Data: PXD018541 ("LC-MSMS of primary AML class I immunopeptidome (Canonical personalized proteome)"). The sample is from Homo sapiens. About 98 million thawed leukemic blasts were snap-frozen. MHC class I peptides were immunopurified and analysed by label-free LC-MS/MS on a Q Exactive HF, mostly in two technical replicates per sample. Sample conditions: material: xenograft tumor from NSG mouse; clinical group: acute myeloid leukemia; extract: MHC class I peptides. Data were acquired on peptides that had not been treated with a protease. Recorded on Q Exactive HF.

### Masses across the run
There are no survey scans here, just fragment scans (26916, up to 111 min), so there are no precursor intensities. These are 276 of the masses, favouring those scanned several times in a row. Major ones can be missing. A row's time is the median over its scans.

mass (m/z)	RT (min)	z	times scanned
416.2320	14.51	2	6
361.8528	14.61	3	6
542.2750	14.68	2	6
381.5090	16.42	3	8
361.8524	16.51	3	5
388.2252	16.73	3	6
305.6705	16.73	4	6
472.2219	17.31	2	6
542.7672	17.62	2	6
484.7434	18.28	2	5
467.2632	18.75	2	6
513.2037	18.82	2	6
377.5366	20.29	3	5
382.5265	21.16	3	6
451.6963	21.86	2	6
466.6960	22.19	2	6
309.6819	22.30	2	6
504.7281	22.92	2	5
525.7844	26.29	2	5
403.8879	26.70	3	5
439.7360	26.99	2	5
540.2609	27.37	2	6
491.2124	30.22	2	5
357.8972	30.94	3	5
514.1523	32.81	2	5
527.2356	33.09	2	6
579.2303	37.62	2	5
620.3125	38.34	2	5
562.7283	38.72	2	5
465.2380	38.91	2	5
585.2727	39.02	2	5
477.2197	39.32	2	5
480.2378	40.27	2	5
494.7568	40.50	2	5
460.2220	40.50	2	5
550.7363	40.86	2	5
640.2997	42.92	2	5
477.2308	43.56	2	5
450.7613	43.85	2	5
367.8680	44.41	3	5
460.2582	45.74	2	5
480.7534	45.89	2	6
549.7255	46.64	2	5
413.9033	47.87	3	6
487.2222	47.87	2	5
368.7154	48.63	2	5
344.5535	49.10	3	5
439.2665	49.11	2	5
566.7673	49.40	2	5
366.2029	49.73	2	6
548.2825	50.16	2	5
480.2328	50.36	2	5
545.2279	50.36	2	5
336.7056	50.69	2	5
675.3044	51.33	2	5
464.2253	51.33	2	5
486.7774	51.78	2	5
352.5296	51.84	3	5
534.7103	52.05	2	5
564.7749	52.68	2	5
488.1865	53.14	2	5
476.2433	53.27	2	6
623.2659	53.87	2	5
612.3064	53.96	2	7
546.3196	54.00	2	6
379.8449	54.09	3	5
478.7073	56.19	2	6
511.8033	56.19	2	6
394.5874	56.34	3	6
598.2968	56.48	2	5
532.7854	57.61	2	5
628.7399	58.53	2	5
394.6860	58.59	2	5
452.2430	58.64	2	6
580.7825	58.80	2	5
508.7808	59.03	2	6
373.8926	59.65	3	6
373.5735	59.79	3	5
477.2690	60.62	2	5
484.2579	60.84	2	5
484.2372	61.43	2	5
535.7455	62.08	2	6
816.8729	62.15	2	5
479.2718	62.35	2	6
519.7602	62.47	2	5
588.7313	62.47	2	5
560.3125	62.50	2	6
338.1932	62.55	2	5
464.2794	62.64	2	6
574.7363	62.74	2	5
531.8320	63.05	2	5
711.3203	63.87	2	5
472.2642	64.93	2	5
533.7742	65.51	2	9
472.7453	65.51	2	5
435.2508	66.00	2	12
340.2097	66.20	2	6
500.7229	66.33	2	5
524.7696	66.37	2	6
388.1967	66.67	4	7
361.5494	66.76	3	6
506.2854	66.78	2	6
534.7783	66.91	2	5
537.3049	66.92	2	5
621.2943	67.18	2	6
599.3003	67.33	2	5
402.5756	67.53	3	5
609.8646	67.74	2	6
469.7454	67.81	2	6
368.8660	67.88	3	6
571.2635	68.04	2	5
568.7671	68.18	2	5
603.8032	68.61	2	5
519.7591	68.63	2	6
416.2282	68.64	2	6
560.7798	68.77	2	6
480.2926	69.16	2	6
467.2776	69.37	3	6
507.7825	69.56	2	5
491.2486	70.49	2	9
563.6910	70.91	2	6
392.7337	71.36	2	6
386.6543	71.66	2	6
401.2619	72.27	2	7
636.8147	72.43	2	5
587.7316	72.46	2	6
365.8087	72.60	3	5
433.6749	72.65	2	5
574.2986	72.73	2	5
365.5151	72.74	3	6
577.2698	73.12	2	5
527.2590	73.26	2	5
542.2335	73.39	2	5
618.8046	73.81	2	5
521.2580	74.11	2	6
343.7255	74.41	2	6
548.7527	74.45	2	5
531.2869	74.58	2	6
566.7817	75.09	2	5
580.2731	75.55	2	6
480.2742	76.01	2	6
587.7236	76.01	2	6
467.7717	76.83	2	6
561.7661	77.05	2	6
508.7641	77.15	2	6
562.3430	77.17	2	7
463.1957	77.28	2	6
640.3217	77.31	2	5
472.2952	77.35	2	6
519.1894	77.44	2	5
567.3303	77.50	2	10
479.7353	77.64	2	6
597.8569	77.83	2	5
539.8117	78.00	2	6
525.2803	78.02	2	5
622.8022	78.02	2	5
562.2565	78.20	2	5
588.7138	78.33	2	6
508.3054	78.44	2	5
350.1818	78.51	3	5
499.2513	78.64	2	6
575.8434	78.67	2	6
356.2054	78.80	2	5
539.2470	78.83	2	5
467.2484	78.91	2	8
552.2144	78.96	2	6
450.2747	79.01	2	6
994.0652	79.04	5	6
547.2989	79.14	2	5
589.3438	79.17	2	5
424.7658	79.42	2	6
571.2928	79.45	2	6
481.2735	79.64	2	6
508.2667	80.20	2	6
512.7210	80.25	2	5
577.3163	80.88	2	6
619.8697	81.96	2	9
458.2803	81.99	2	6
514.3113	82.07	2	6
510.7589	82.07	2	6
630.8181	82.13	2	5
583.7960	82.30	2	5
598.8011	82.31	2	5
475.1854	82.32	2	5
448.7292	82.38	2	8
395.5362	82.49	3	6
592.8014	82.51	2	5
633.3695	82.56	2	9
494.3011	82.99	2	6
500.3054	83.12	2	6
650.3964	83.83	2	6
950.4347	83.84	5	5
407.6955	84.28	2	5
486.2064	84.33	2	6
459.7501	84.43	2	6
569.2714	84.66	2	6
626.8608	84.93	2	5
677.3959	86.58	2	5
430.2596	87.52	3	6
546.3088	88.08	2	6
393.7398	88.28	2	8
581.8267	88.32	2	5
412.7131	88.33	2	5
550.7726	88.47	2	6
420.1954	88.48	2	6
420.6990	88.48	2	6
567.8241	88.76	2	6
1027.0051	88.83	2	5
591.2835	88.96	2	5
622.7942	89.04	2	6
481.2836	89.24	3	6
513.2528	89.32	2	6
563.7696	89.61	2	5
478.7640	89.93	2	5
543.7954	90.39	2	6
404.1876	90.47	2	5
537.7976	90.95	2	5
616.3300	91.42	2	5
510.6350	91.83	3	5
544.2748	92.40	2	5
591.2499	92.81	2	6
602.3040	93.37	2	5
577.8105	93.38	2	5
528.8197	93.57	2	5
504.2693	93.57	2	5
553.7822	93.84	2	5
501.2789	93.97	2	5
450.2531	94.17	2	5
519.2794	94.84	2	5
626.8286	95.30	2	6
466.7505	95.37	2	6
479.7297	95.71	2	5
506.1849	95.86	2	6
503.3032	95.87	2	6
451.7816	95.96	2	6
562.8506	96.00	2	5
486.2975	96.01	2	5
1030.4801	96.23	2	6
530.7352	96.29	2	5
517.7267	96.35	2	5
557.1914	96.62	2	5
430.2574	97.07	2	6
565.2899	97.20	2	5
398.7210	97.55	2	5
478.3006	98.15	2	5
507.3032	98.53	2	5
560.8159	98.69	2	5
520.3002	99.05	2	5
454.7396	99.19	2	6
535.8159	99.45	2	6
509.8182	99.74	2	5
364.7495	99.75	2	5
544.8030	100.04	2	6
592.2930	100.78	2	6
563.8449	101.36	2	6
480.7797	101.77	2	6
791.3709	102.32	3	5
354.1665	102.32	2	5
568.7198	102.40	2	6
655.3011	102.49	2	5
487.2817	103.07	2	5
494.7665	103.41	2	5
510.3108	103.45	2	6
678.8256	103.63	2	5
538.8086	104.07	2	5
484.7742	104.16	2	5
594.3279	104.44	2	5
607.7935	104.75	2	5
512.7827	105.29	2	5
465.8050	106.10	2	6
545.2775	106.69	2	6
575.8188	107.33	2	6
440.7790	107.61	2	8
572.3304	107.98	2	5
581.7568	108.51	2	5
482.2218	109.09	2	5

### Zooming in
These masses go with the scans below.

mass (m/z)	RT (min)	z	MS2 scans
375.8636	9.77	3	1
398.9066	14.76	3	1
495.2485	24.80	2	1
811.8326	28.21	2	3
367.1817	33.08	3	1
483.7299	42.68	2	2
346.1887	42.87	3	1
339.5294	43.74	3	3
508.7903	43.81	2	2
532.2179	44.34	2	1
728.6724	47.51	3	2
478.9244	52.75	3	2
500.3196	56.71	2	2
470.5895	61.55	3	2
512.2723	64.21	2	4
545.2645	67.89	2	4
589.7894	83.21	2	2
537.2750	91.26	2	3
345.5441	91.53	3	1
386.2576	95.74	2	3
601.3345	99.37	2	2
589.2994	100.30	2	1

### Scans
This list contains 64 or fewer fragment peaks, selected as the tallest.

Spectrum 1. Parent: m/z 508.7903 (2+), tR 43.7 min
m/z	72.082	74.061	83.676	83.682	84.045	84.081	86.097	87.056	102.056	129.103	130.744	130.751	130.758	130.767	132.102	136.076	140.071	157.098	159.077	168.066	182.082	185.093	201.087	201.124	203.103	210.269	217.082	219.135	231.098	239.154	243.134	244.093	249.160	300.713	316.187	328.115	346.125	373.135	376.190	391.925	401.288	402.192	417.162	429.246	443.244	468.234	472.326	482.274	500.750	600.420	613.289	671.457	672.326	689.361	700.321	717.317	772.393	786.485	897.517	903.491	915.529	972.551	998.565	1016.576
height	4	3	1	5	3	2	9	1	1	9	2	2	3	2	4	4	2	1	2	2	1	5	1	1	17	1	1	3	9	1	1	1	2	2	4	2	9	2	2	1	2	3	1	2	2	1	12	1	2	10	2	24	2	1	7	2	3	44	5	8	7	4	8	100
Candidates:
1. TEDAKARLL | confident, 99%
Identified fragments: {"74.061": "a1", "84.045": "immonium E-H2O", "84.081": "immonium K-NH3", "86.097": "immonium L/I", "102.056": "immonium E", "132.102": "y1", "203.103": "a2", "231.098": "b2", "300.713": "y5++", "328.115": "b3-H2O", "346.125": "b3", "401.288": "y3", "417.162": "b4", "443.244": "b8++", "472.326": "y4", "600.420": "y5", "671.457": "y6", "772.393": "b7", "786.485": "y7", "897.517": "y8-H2O", "915.529": "y8", "1016.576": "precursor"}

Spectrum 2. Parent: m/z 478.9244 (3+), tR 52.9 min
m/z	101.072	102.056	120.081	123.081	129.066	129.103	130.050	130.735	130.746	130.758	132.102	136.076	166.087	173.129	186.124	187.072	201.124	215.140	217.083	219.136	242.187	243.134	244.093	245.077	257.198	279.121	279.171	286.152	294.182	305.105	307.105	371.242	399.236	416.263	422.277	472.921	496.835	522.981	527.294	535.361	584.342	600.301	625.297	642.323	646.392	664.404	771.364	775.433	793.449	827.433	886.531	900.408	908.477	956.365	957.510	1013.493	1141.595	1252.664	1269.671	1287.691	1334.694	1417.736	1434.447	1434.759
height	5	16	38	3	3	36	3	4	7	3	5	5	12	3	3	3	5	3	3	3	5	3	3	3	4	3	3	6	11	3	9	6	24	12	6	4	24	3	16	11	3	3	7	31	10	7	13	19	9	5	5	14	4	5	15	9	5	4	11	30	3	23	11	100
Candidates:
1. REIQDEELKKF | confident, 99%
Identified fragments: {"101.072": "immonium Q", "102.056": "immonium E", "120.081": "immonium F", "166.087": "y1", "215.140": "internal EI-CO", "217.083": "internal DE-CO", "242.187": "internal LK", "243.134": "internal EI", "244.093": "internal QD", "245.077": "internal DE", "257.198": "internal KK", "286.152": "b2", "294.182": "y2", "371.242": "a3", "399.236": "b3", "422.277": "y3", "472.921": "precursor-H2O+++", "527.294": "b4", "535.361": "y4", "625.297": "b5-NH3", "642.323": "b5", "646.392": "y5-H2O", "664.404": "y5", "771.364": "b6", "775.433": "y6-H2O", "793.449": "y6", "900.408": "b7", "908.477": "y7", "1013.493": "b8", "1141.595": "b9", "1252.664": "b10-NH3", "1269.671": "b10", "1434.759": "precursor"}

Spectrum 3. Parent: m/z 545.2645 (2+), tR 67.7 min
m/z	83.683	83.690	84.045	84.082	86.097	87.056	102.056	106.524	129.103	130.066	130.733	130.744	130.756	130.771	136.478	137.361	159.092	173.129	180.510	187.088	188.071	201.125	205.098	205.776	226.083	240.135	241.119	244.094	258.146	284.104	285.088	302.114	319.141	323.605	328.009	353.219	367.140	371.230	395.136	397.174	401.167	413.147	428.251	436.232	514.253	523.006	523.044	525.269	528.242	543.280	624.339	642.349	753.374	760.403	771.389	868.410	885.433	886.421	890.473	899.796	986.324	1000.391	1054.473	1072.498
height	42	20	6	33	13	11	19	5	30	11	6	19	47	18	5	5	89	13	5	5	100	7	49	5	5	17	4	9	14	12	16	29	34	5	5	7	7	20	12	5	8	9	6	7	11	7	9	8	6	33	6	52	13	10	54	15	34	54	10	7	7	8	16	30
Candidates:
1. KEIGDVENW | confident, 99%
Identified fragments: {"84.045": "immonium E-H2O", "84.082": "immonium K-NH3", "86.097": "immonium L/I", "87.056": "immonium N", "102.056": "immonium E", "159.092": "immonium W", "187.088": "y1-H2O", "205.098": "y1", "226.083": "internal EN-H2O", "240.135": "b2-H2O", "241.119": "b2-NH3", "244.094": "internal EN", "258.146": "b2", "302.114": "y2-NH3", "319.141": "y2", "353.219": "b3-H2O", "371.230": "b3", "401.167": "internal GDVE", "428.251": "b4", "525.269": "b5-H2O", "543.280": "b5", "624.339": "b6-H2O", "642.349": "b6", "753.374": "b7-H2O", "771.389": "b7", "868.410": "b8-NH3", "885.433": "b8"}

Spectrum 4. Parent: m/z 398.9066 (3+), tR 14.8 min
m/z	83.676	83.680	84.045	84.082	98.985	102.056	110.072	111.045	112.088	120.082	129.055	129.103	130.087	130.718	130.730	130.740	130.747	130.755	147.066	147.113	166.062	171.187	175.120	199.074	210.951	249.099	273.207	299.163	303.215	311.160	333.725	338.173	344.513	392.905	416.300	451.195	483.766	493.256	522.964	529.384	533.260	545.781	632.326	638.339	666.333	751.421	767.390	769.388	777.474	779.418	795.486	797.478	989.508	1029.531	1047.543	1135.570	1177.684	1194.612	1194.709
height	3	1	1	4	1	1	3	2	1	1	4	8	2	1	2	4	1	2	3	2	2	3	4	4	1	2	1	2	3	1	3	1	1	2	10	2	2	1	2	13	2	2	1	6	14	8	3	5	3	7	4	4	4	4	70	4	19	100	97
Candidates:
1. KRDEHLLKR | probable, 90%
Identified fragments: {"84.045": "immonium E-H2O", "84.082": "immonium K-NH3", "102.056": "immonium E", "110.072": "immonium H", "112.088": "immonium R-NH3", "175.120": "y1", "303.215": "y2", "333.725": "y5++", "392.905": "precursor-H2O+++", "416.300": "y3", "529.384": "y4", "638.339": "a5", "666.333": "b5", "751.421": "a6", "777.474": "y6-H2O", "779.418": "b6", "795.486": "y6", "1194.709": "precursor"}

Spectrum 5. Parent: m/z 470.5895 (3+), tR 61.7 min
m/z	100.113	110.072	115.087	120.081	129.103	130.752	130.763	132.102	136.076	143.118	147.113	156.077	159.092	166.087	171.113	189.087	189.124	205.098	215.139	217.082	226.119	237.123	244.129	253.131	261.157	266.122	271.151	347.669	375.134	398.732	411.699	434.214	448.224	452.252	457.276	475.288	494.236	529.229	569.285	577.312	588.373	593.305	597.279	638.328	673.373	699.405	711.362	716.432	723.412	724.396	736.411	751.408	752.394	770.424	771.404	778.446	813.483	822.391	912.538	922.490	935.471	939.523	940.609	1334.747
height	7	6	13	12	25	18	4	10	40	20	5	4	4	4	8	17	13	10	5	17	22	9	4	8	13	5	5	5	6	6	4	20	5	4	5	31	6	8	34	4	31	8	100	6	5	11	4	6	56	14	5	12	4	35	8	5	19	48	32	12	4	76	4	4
Candidates:
1. NRYYPQILTNK | confident, 99%
Identified fragments: {"129.103": "y1-H2O", "136.076": "immonium Y", "147.113": "y1", "244.129": "y2-NH3", "261.157": "y2", "271.151": "b2", "347.669": "b5++", "398.732": "y7-NH3++", "411.699": "b6++", "434.214": "b3", "457.276": "y4-H2O", "475.288": "y4", "569.285": "a4", "588.373": "y5", "597.279": "b4", "699.405": "y6-NH3", "716.432": "y6", "813.483": "y7", "822.391": "b6", "935.471": "b7"}

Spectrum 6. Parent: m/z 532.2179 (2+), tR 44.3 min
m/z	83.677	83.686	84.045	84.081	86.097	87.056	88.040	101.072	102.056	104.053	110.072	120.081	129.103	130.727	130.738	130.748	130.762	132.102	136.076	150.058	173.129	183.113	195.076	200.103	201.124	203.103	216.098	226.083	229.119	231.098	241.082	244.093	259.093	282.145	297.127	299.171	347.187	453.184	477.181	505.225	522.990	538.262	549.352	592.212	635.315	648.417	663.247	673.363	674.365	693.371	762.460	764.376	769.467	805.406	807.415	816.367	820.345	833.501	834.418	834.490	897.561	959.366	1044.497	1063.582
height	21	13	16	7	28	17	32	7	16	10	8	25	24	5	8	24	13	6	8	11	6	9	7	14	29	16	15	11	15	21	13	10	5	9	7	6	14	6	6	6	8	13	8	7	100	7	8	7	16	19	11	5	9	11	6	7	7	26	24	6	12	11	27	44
Candidates:
1. NENNSHAFM | likely, 65%
2. something else | unlikely, 35%
Identified fragments: {"84.045": "immonium E-H2O", "87.056": "a1", "102.056": "immonium E", "104.053": "immonium M", "110.072": "immonium H", "120.081": "immonium F", "150.058": "y1", "216.098": "a2", "226.083": "b2-H2O", "244.093": "b2", "297.127": "y2", "505.225": "y4", "820.345": "y7"}
Probable co-eluting peptide: TEANVVRKF (2+, m/z 532.30): b2 231.098, y4 549.352, y5 648.417, y6 762.460, y7 833.501

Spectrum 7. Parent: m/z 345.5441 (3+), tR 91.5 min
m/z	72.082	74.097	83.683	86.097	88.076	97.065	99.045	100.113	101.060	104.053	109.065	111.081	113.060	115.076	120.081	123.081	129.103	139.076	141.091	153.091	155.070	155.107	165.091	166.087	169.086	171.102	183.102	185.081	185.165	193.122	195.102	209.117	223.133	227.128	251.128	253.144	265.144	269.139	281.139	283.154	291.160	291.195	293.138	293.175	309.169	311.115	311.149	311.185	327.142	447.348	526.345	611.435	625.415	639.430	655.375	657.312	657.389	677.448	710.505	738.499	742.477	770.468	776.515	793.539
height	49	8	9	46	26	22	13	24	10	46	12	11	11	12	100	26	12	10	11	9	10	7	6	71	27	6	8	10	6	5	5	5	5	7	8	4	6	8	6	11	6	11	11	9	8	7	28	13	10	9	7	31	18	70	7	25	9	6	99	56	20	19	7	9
Candidates:
1. KRLGALVMF | confident, 98%
Identified fragments: {"72.082": "immonium V", "86.097": "immonium L/I", "104.053": "immonium M", "120.081": "immonium F", "166.087": "y1", "526.345": "b5", "611.435": "a6", "639.430": "b6", "710.505": "a7", "738.499": "b7"}

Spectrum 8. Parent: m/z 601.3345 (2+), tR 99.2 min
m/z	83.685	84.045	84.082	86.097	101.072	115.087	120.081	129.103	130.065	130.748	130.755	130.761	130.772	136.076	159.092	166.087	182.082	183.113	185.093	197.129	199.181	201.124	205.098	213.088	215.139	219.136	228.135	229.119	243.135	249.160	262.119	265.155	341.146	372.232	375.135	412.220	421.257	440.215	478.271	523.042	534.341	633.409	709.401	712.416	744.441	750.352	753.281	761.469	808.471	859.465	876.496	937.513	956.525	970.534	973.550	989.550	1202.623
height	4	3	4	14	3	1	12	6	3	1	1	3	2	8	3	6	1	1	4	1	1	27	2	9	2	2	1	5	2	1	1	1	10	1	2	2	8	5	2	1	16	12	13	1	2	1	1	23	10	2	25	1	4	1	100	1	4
Candidates:
1. DIPDQVIRVF | probable, 90%
2. DLPDQVLRVF | unlikely, 10%
Leucine and isoleucine cannot be told apart here.
Identified fragments for the leading candidate: {"84.045": "immonium Q-NH3", "86.097": "immonium L/I", "101.072": "immonium Q", "120.081": "immonium F", "166.087": "y1", "185.093": "internal PD-CO", "201.124": "a2", "213.088": "internal PD", "228.135": "internal QV", "229.119": "b2", "265.155": "y2", "341.146": "internal PDQ", "421.257": "y3", "440.215": "internal PDQV", "478.271": "y8-H2O++", "534.341": "y4", "633.409": "y5", "709.401": "internal PDQVIR", "744.441": "y6-NH3", "761.469": "y6", "859.465": "y7-NH3", "876.496": "y7", "937.513": "b8", "956.525": "y8-NH3", "973.550": "y8"}

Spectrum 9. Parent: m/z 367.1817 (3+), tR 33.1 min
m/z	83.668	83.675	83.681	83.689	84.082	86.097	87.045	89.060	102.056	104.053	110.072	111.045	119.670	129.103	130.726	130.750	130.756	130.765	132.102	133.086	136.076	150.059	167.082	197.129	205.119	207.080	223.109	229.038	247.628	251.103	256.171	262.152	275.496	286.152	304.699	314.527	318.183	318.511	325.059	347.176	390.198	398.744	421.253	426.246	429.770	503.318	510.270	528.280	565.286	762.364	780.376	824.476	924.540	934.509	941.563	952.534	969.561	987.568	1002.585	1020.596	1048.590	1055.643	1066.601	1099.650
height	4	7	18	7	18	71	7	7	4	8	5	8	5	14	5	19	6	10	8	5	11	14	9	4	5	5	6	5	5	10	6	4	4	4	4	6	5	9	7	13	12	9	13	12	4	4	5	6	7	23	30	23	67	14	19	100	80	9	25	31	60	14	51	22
Candidates:
1. REAHAQSIGM | confident, 99%
Identified fragments: {"86.097": "immonium L/I", "102.056": "immonium E", "104.053": "immonium M", "110.072": "immonium H", "150.059": "y1", "207.080": "y2", "247.628": "b4++", "286.152": "b2", "347.176": "b6++", "565.286": "b5", "762.364": "b7-H2O", "780.376": "b7"}

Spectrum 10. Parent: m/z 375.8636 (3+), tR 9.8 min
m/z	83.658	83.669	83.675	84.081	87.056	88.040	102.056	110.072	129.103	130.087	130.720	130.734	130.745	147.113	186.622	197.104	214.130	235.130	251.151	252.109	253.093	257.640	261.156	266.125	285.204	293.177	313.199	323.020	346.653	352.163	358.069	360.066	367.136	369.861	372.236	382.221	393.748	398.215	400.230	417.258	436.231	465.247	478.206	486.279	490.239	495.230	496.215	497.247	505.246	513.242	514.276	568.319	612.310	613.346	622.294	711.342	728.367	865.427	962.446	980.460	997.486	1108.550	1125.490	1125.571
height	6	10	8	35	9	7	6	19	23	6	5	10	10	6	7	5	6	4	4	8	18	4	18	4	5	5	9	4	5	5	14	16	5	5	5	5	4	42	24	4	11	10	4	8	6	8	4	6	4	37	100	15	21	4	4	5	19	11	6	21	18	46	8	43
Candidates:
1. GRVSNVDHNK | confident, 99%
Identified fragments: {"84.081": "immonium K-NH3", "87.056": "immonium N", "88.040": "immonium D", "110.072": "immonium H", "129.103": "y1-H2O", "130.087": "y1-NH3", "147.113": "y1", "197.104": "b2-NH3", "214.130": "b2", "252.109": "internal HN", "253.093": "internal DH", "257.640": "b5++", "261.156": "y2", "285.204": "a3", "313.199": "b3", "352.163": "internal VDH", "367.136": "internal DHN", "369.861": "precursor-H2O+++", "372.236": "a4", "382.221": "b4-H2O", "398.215": "y3", "400.230": "b4", "486.279": "a5", "490.239": "b9++", "495.230": "y4-H2O", "496.215": "y4-NH3", "497.247": "b5-NH3", "513.242": "y4", "514.276": "b5", "612.310": "y5", "613.346": "b6", "711.342": "b7-NH3", "728.367": "b7", "865.427": "b8", "962.446": "b9-NH3", "1125.571": "precursor"}

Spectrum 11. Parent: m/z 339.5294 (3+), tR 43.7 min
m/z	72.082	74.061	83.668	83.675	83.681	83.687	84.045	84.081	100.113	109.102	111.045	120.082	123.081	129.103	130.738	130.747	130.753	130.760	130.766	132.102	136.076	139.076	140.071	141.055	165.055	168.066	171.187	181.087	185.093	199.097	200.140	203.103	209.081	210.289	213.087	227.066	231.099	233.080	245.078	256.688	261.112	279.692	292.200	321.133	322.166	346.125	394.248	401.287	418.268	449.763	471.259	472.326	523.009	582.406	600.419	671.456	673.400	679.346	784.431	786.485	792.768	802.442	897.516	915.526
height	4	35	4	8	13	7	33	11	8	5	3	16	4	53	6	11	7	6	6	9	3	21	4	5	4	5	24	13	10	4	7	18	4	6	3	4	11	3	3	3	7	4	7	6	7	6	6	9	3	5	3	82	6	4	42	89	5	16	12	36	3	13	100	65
The same neutral mass as scan 1, in a different charge state and at about the same time. Shared peaks include that scan's b3, y1, y3, y4, y5, y6, y7 and y8.
Candidates:
1. TEDAKARLL | confident, 98%
Identified fragments: {"74.061": "a1", "84.045": "immonium E-H2O", "84.081": "immonium K-NH3", "132.102": "y1", "200.140": "internal AK", "203.103": "a2", "213.087": "b2-H2O", "227.066": "internal ED-H2O", "231.099": "b2", "245.078": "internal ED", "292.200": "y5-NH3++", "346.125": "b3", "401.287": "y3", "472.326": "y4", "600.419": "y5", "671.456": "y6", "786.485": "y7", "897.516": "y8-H2O", "915.526": "y8"}

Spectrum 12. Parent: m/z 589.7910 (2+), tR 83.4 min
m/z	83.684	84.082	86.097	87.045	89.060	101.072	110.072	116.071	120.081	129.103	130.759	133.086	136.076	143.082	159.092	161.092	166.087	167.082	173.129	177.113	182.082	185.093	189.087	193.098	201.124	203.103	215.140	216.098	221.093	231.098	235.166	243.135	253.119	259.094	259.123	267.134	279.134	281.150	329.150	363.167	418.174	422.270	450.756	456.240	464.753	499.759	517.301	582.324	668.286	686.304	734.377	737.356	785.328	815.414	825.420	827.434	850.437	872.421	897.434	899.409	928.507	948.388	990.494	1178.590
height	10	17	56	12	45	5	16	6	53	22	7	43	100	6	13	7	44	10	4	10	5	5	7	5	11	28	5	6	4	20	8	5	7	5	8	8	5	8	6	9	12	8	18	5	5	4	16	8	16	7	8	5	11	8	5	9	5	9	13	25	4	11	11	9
Candidates:
1. STYEKALGYF | possible, 40%
2. something else | possible, 60%
Identified fragments: {"84.082": "immonium K-NH3", "86.097": "immonium L/I", "120.081": "immonium F", "136.076": "immonium Y", "161.092": "a2", "166.087": "y1", "189.087": "b2", "329.150": "y2", "827.434": "y7", "850.437": "b8", "990.494": "y8"}

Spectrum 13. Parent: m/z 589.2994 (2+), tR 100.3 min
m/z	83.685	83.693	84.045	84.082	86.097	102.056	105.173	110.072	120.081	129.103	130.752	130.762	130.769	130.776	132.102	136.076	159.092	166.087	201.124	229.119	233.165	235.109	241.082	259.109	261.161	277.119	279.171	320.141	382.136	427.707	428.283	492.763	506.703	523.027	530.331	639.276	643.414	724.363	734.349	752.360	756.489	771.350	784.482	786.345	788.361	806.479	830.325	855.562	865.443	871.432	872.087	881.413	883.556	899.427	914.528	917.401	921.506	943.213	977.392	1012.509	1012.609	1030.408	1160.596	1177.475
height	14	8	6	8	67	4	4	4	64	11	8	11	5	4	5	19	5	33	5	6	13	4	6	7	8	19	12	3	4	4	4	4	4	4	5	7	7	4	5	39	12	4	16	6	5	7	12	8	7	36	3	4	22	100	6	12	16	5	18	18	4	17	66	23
Candidates:
1. KEHEDIFLF | confident, 99%
Identified fragments: {"84.045": "immonium E-H2O", "84.082": "immonium K-NH3", "86.097": "immonium L/I", "102.056": "immonium E", "110.072": "immonium H", "120.081": "immonium F", "166.087": "y1", "201.124": "internal DI-CO", "229.119": "internal DI", "261.161": "y2-H2O", "279.171": "y2", "320.141": "b5++", "382.136": "internal HED", "639.276": "b5", "724.363": "a6", "734.349": "b6-H2O", "752.360": "b6", "871.432": "a7", "881.413": "b7-H2O", "899.427": "b7", "1012.509": "b8"}

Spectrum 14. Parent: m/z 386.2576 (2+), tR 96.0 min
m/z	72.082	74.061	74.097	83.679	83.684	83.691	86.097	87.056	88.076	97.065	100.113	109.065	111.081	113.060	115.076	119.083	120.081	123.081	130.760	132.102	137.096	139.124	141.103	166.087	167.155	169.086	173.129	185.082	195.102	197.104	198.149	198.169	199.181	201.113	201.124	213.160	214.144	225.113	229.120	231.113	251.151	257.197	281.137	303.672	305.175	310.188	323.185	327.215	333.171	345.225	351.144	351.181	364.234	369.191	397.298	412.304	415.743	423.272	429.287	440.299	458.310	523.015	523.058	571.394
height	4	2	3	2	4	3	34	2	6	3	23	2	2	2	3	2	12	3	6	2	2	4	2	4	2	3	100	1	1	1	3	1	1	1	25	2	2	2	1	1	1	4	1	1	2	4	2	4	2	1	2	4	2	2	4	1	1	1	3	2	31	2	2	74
Candidates: no confident match

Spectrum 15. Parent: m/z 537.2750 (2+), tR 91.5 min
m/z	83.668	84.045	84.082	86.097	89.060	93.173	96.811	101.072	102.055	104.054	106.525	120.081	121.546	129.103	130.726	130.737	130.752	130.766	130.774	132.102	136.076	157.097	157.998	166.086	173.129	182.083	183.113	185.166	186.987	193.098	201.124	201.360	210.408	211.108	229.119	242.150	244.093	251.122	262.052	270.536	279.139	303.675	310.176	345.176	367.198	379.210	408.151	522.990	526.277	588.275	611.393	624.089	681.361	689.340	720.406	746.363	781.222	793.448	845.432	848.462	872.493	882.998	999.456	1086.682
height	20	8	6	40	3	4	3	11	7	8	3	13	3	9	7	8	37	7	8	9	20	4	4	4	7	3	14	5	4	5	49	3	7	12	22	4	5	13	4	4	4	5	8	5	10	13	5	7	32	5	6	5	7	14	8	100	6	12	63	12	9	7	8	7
Candidates:
1. EVVGYFGRF | confident, 99%
Identified fragments: {"84.045": "immonium E-H2O", "102.055": "a1", "120.081": "immonium F", "129.103": "internal VG-CO", "136.076": "immonium Y", "157.097": "internal VG", "166.086": "y1", "201.124": "a2", "211.108": "b2-H2O", "229.119": "b2", "310.176": "b3-H2O", "345.176": "y5++", "367.198": "b4-H2O", "379.210": "y3", "526.277": "y4", "689.340": "y5", "746.363": "y6", "845.432": "y7"}

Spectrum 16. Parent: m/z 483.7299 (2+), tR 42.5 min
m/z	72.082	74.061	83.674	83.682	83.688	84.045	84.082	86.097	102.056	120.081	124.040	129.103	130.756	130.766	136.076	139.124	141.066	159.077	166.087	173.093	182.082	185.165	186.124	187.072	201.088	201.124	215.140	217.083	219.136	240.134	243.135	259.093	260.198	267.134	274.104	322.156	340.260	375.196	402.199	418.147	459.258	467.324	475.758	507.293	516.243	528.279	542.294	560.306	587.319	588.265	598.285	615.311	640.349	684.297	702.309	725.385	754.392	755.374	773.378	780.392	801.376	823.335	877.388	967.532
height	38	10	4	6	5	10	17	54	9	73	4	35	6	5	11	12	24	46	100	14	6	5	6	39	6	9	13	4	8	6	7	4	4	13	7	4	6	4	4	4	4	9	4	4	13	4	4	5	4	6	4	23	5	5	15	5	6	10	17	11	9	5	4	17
Candidates:
1. GESGEKNVF | confident, 99%
Identified fragments: {"72.082": "immonium V", "84.045": "immonium E-H2O", "84.082": "immonium K-NH3", "102.056": "immonium E", "120.081": "immonium F", "159.077": "a2", "166.087": "y1", "187.072": "b2", "217.083": "internal ES", "274.104": "b3", "402.199": "internal SGEK", "507.293": "y4", "588.265": "b6", "684.297": "b7-H2O", "702.309": "b7", "773.378": "a8", "780.392": "y7", "801.376": "b8"}

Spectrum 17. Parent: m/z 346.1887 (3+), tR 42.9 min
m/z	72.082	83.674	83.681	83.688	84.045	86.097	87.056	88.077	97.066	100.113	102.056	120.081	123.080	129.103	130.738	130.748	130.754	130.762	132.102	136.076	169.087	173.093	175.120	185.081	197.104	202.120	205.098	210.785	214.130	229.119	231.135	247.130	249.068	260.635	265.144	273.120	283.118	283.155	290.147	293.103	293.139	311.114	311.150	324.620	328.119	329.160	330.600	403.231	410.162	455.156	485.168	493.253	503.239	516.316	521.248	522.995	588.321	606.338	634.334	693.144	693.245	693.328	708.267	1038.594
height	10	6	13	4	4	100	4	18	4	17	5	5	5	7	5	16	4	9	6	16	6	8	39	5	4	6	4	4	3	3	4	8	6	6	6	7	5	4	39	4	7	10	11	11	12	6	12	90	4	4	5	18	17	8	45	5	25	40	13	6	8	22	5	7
Candidates:
1. GRYGSIIDR | confident, 99%
Identified fragments: {"86.097": "immonium L/I", "136.076": "immonium Y", "175.120": "y1", "197.104": "b2-NH3", "202.120": "y3++", "214.130": "b2", "229.119": "internal ID", "273.120": "y2-NH3", "290.147": "y2", "403.231": "y3", "493.253": "a5", "503.239": "b5-H2O", "516.316": "y4", "521.248": "b5", "606.338": "a6", "634.334": "b6"}

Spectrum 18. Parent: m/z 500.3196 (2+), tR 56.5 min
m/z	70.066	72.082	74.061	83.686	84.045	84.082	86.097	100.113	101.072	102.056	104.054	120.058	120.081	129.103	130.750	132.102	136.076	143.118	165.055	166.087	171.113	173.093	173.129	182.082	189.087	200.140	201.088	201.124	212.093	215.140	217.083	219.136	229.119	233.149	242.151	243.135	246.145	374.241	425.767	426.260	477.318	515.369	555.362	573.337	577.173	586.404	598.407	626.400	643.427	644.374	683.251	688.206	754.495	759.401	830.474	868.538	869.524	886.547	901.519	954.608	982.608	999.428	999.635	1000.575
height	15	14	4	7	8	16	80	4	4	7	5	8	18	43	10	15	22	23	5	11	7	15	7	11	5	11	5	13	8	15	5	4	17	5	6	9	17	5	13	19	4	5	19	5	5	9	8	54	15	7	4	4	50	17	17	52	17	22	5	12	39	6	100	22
Candidates:
1. ARTLLAKNL | probable, 90%
2. IERVKKNL | unlikely, 5%
The fragments do not clearly separate these candidates.
Identified fragments for the leading candidate: {"74.061": "immonium T", "84.082": "immonium K-NH3", "86.097": "immonium L/I", "132.102": "y1", "229.119": "y2-NH3", "246.145": "y2", "374.241": "y3", "425.767": "b8-H2O++", "426.260": "b8-NH3++", "555.362": "b5", "598.407": "a6", "626.400": "b6", "754.495": "b7", "868.538": "b8", "999.635": "precursor"}

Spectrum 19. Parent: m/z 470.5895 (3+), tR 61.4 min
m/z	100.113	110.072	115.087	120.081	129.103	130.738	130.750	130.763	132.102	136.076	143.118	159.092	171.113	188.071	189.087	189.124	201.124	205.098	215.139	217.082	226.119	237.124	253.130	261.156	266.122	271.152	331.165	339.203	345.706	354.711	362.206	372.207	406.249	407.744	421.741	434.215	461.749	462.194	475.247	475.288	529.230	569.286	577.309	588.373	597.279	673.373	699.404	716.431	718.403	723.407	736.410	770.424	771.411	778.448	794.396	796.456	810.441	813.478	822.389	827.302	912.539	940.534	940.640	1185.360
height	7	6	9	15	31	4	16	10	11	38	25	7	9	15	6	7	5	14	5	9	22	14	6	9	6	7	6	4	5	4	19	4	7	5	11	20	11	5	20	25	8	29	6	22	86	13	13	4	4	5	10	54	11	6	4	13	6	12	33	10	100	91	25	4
The same precursor as scan 5 and at about the same time. Shared peaks include that scan's b3, b4, b6, y2, y4, y5, y6 and y7.
Candidates:
1. NRYYPQILTNK | confident, 99%
Identified fragments: {"129.103": "y1-H2O", "136.076": "immonium Y", "261.156": "y2", "271.152": "b2", "339.203": "internal PQI", "362.206": "y3", "434.215": "b3", "475.288": "y4", "569.286": "a4", "588.373": "y5", "597.279": "b4", "699.404": "y6-NH3", "716.431": "y6", "794.396": "a6", "796.456": "y7-NH3", "813.478": "y7", "822.389": "b6"}

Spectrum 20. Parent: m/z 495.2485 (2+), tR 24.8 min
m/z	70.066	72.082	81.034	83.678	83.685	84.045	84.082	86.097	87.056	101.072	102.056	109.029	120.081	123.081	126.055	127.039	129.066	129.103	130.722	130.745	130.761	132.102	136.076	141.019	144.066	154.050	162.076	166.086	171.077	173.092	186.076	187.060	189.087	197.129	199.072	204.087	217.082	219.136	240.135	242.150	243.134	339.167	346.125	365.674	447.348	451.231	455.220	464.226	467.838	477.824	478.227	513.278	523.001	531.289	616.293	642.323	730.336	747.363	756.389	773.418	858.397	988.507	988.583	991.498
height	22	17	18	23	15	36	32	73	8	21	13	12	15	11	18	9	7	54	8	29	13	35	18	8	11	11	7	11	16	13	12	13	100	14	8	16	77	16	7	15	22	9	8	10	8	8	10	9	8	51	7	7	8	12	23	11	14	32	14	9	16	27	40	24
Candidates:
1. SEEKAANQI | confident, 98%
Identified fragments: {"84.045": "immonium E-H2O", "84.082": "immonium K-NH3", "86.097": "immonium L/I", "87.056": "immonium N", "101.072": "immonium Q", "102.056": "immonium E", "132.102": "y1", "189.087": "a2", "199.072": "b2-H2O", "217.082": "b2", "242.150": "y2-H2O", "243.134": "y2-NH3", "346.125": "b3", "365.674": "b7++", "616.293": "b6", "730.336": "b7", "756.389": "y7-NH3", "773.418": "y7", "858.397": "b8"}

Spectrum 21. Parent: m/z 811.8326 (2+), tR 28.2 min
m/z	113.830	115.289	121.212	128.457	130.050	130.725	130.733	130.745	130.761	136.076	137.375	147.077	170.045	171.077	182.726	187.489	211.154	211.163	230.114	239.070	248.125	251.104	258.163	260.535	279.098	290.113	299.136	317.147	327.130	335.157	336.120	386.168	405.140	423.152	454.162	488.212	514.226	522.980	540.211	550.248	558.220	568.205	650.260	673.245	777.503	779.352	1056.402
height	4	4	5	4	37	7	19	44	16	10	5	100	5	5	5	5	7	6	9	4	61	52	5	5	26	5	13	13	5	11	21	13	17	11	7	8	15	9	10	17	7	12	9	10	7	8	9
Candidates:
1. DYGSYSGNTQGGTSTQ | confident, 99%
Identified fragments: {"130.050": "y1-NH3", "136.076": "immonium Y", "147.077": "y1", "230.114": "y2-H2O", "248.125": "y2", "251.104": "a2", "279.098": "b2", "317.147": "y3-H2O", "335.157": "y3", "336.120": "b3", "405.140": "b4-H2O", "423.152": "b4", "550.248": "y6", "568.205": "b5-H2O", "673.245": "b6", "779.352": "y8", "1056.402": "b10-NH3"}

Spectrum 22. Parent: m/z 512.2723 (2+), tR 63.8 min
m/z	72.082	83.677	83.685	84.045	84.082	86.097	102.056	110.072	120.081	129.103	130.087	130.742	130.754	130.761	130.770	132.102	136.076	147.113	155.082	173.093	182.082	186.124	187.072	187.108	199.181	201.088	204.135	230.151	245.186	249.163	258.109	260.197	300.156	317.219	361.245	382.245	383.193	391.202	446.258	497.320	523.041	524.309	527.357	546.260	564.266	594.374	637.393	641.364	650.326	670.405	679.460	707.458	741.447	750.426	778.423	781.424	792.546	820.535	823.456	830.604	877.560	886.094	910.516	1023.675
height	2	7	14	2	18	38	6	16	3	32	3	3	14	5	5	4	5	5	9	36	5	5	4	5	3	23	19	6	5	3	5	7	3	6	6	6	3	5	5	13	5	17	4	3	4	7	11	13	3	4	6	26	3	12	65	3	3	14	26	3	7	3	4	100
Candidates:
1. AEGEIYTKL | confident, 99%
Identified fragments: {"84.045": "immonium E-H2O", "84.082": "immonium K-NH3", "86.097": "immonium L/I", "102.056": "immonium E", "132.102": "y1", "136.076": "immonium Y", "173.093": "a2", "201.088": "b2", "258.109": "b3", "260.197": "y2", "300.156": "internal GEI", "361.245": "y3", "524.309": "y4", "637.393": "y5", "823.456": "y7"}

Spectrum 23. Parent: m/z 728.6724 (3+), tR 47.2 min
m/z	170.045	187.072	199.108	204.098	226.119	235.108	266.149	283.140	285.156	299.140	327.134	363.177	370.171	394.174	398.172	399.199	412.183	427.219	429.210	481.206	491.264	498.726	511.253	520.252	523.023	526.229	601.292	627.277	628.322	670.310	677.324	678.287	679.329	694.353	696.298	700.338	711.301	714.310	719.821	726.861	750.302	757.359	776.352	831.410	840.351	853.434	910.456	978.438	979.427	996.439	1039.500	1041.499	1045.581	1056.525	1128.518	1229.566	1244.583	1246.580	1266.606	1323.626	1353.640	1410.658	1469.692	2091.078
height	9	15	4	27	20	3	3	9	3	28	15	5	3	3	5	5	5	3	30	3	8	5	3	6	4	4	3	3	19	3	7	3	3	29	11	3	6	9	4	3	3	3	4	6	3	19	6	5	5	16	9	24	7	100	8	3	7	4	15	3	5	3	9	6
Candidates: no peptide assigned

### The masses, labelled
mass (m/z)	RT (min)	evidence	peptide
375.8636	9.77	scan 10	GRVSNVDHNK
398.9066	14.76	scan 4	KRDEHLLKR
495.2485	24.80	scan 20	SEEKAANQI
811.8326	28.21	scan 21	DYGSYSGNTQGGTSTQ
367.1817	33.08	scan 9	REAHAQSIGM
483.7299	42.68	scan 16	GESGEKNVF
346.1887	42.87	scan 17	GRYGSIIDR
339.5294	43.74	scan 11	TEDAKARLL
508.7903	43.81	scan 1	TEDAKARLL
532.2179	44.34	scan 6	NENNSHAFM (uncertain)
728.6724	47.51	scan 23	unknown
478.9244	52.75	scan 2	REIQDEELKKF
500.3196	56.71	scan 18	ARTLLAKNL
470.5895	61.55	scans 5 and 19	NRYYPQILTNK
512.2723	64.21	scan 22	AEGEIYTKL
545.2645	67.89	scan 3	KEIGDVENW
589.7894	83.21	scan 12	STYEKALGYF (only a guess)
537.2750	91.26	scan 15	EVVGYFGRF
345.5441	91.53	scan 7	KRLGALVMF
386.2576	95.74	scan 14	unknown
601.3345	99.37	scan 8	DIPDQVIRVF
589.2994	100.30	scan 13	KEHEDIFLF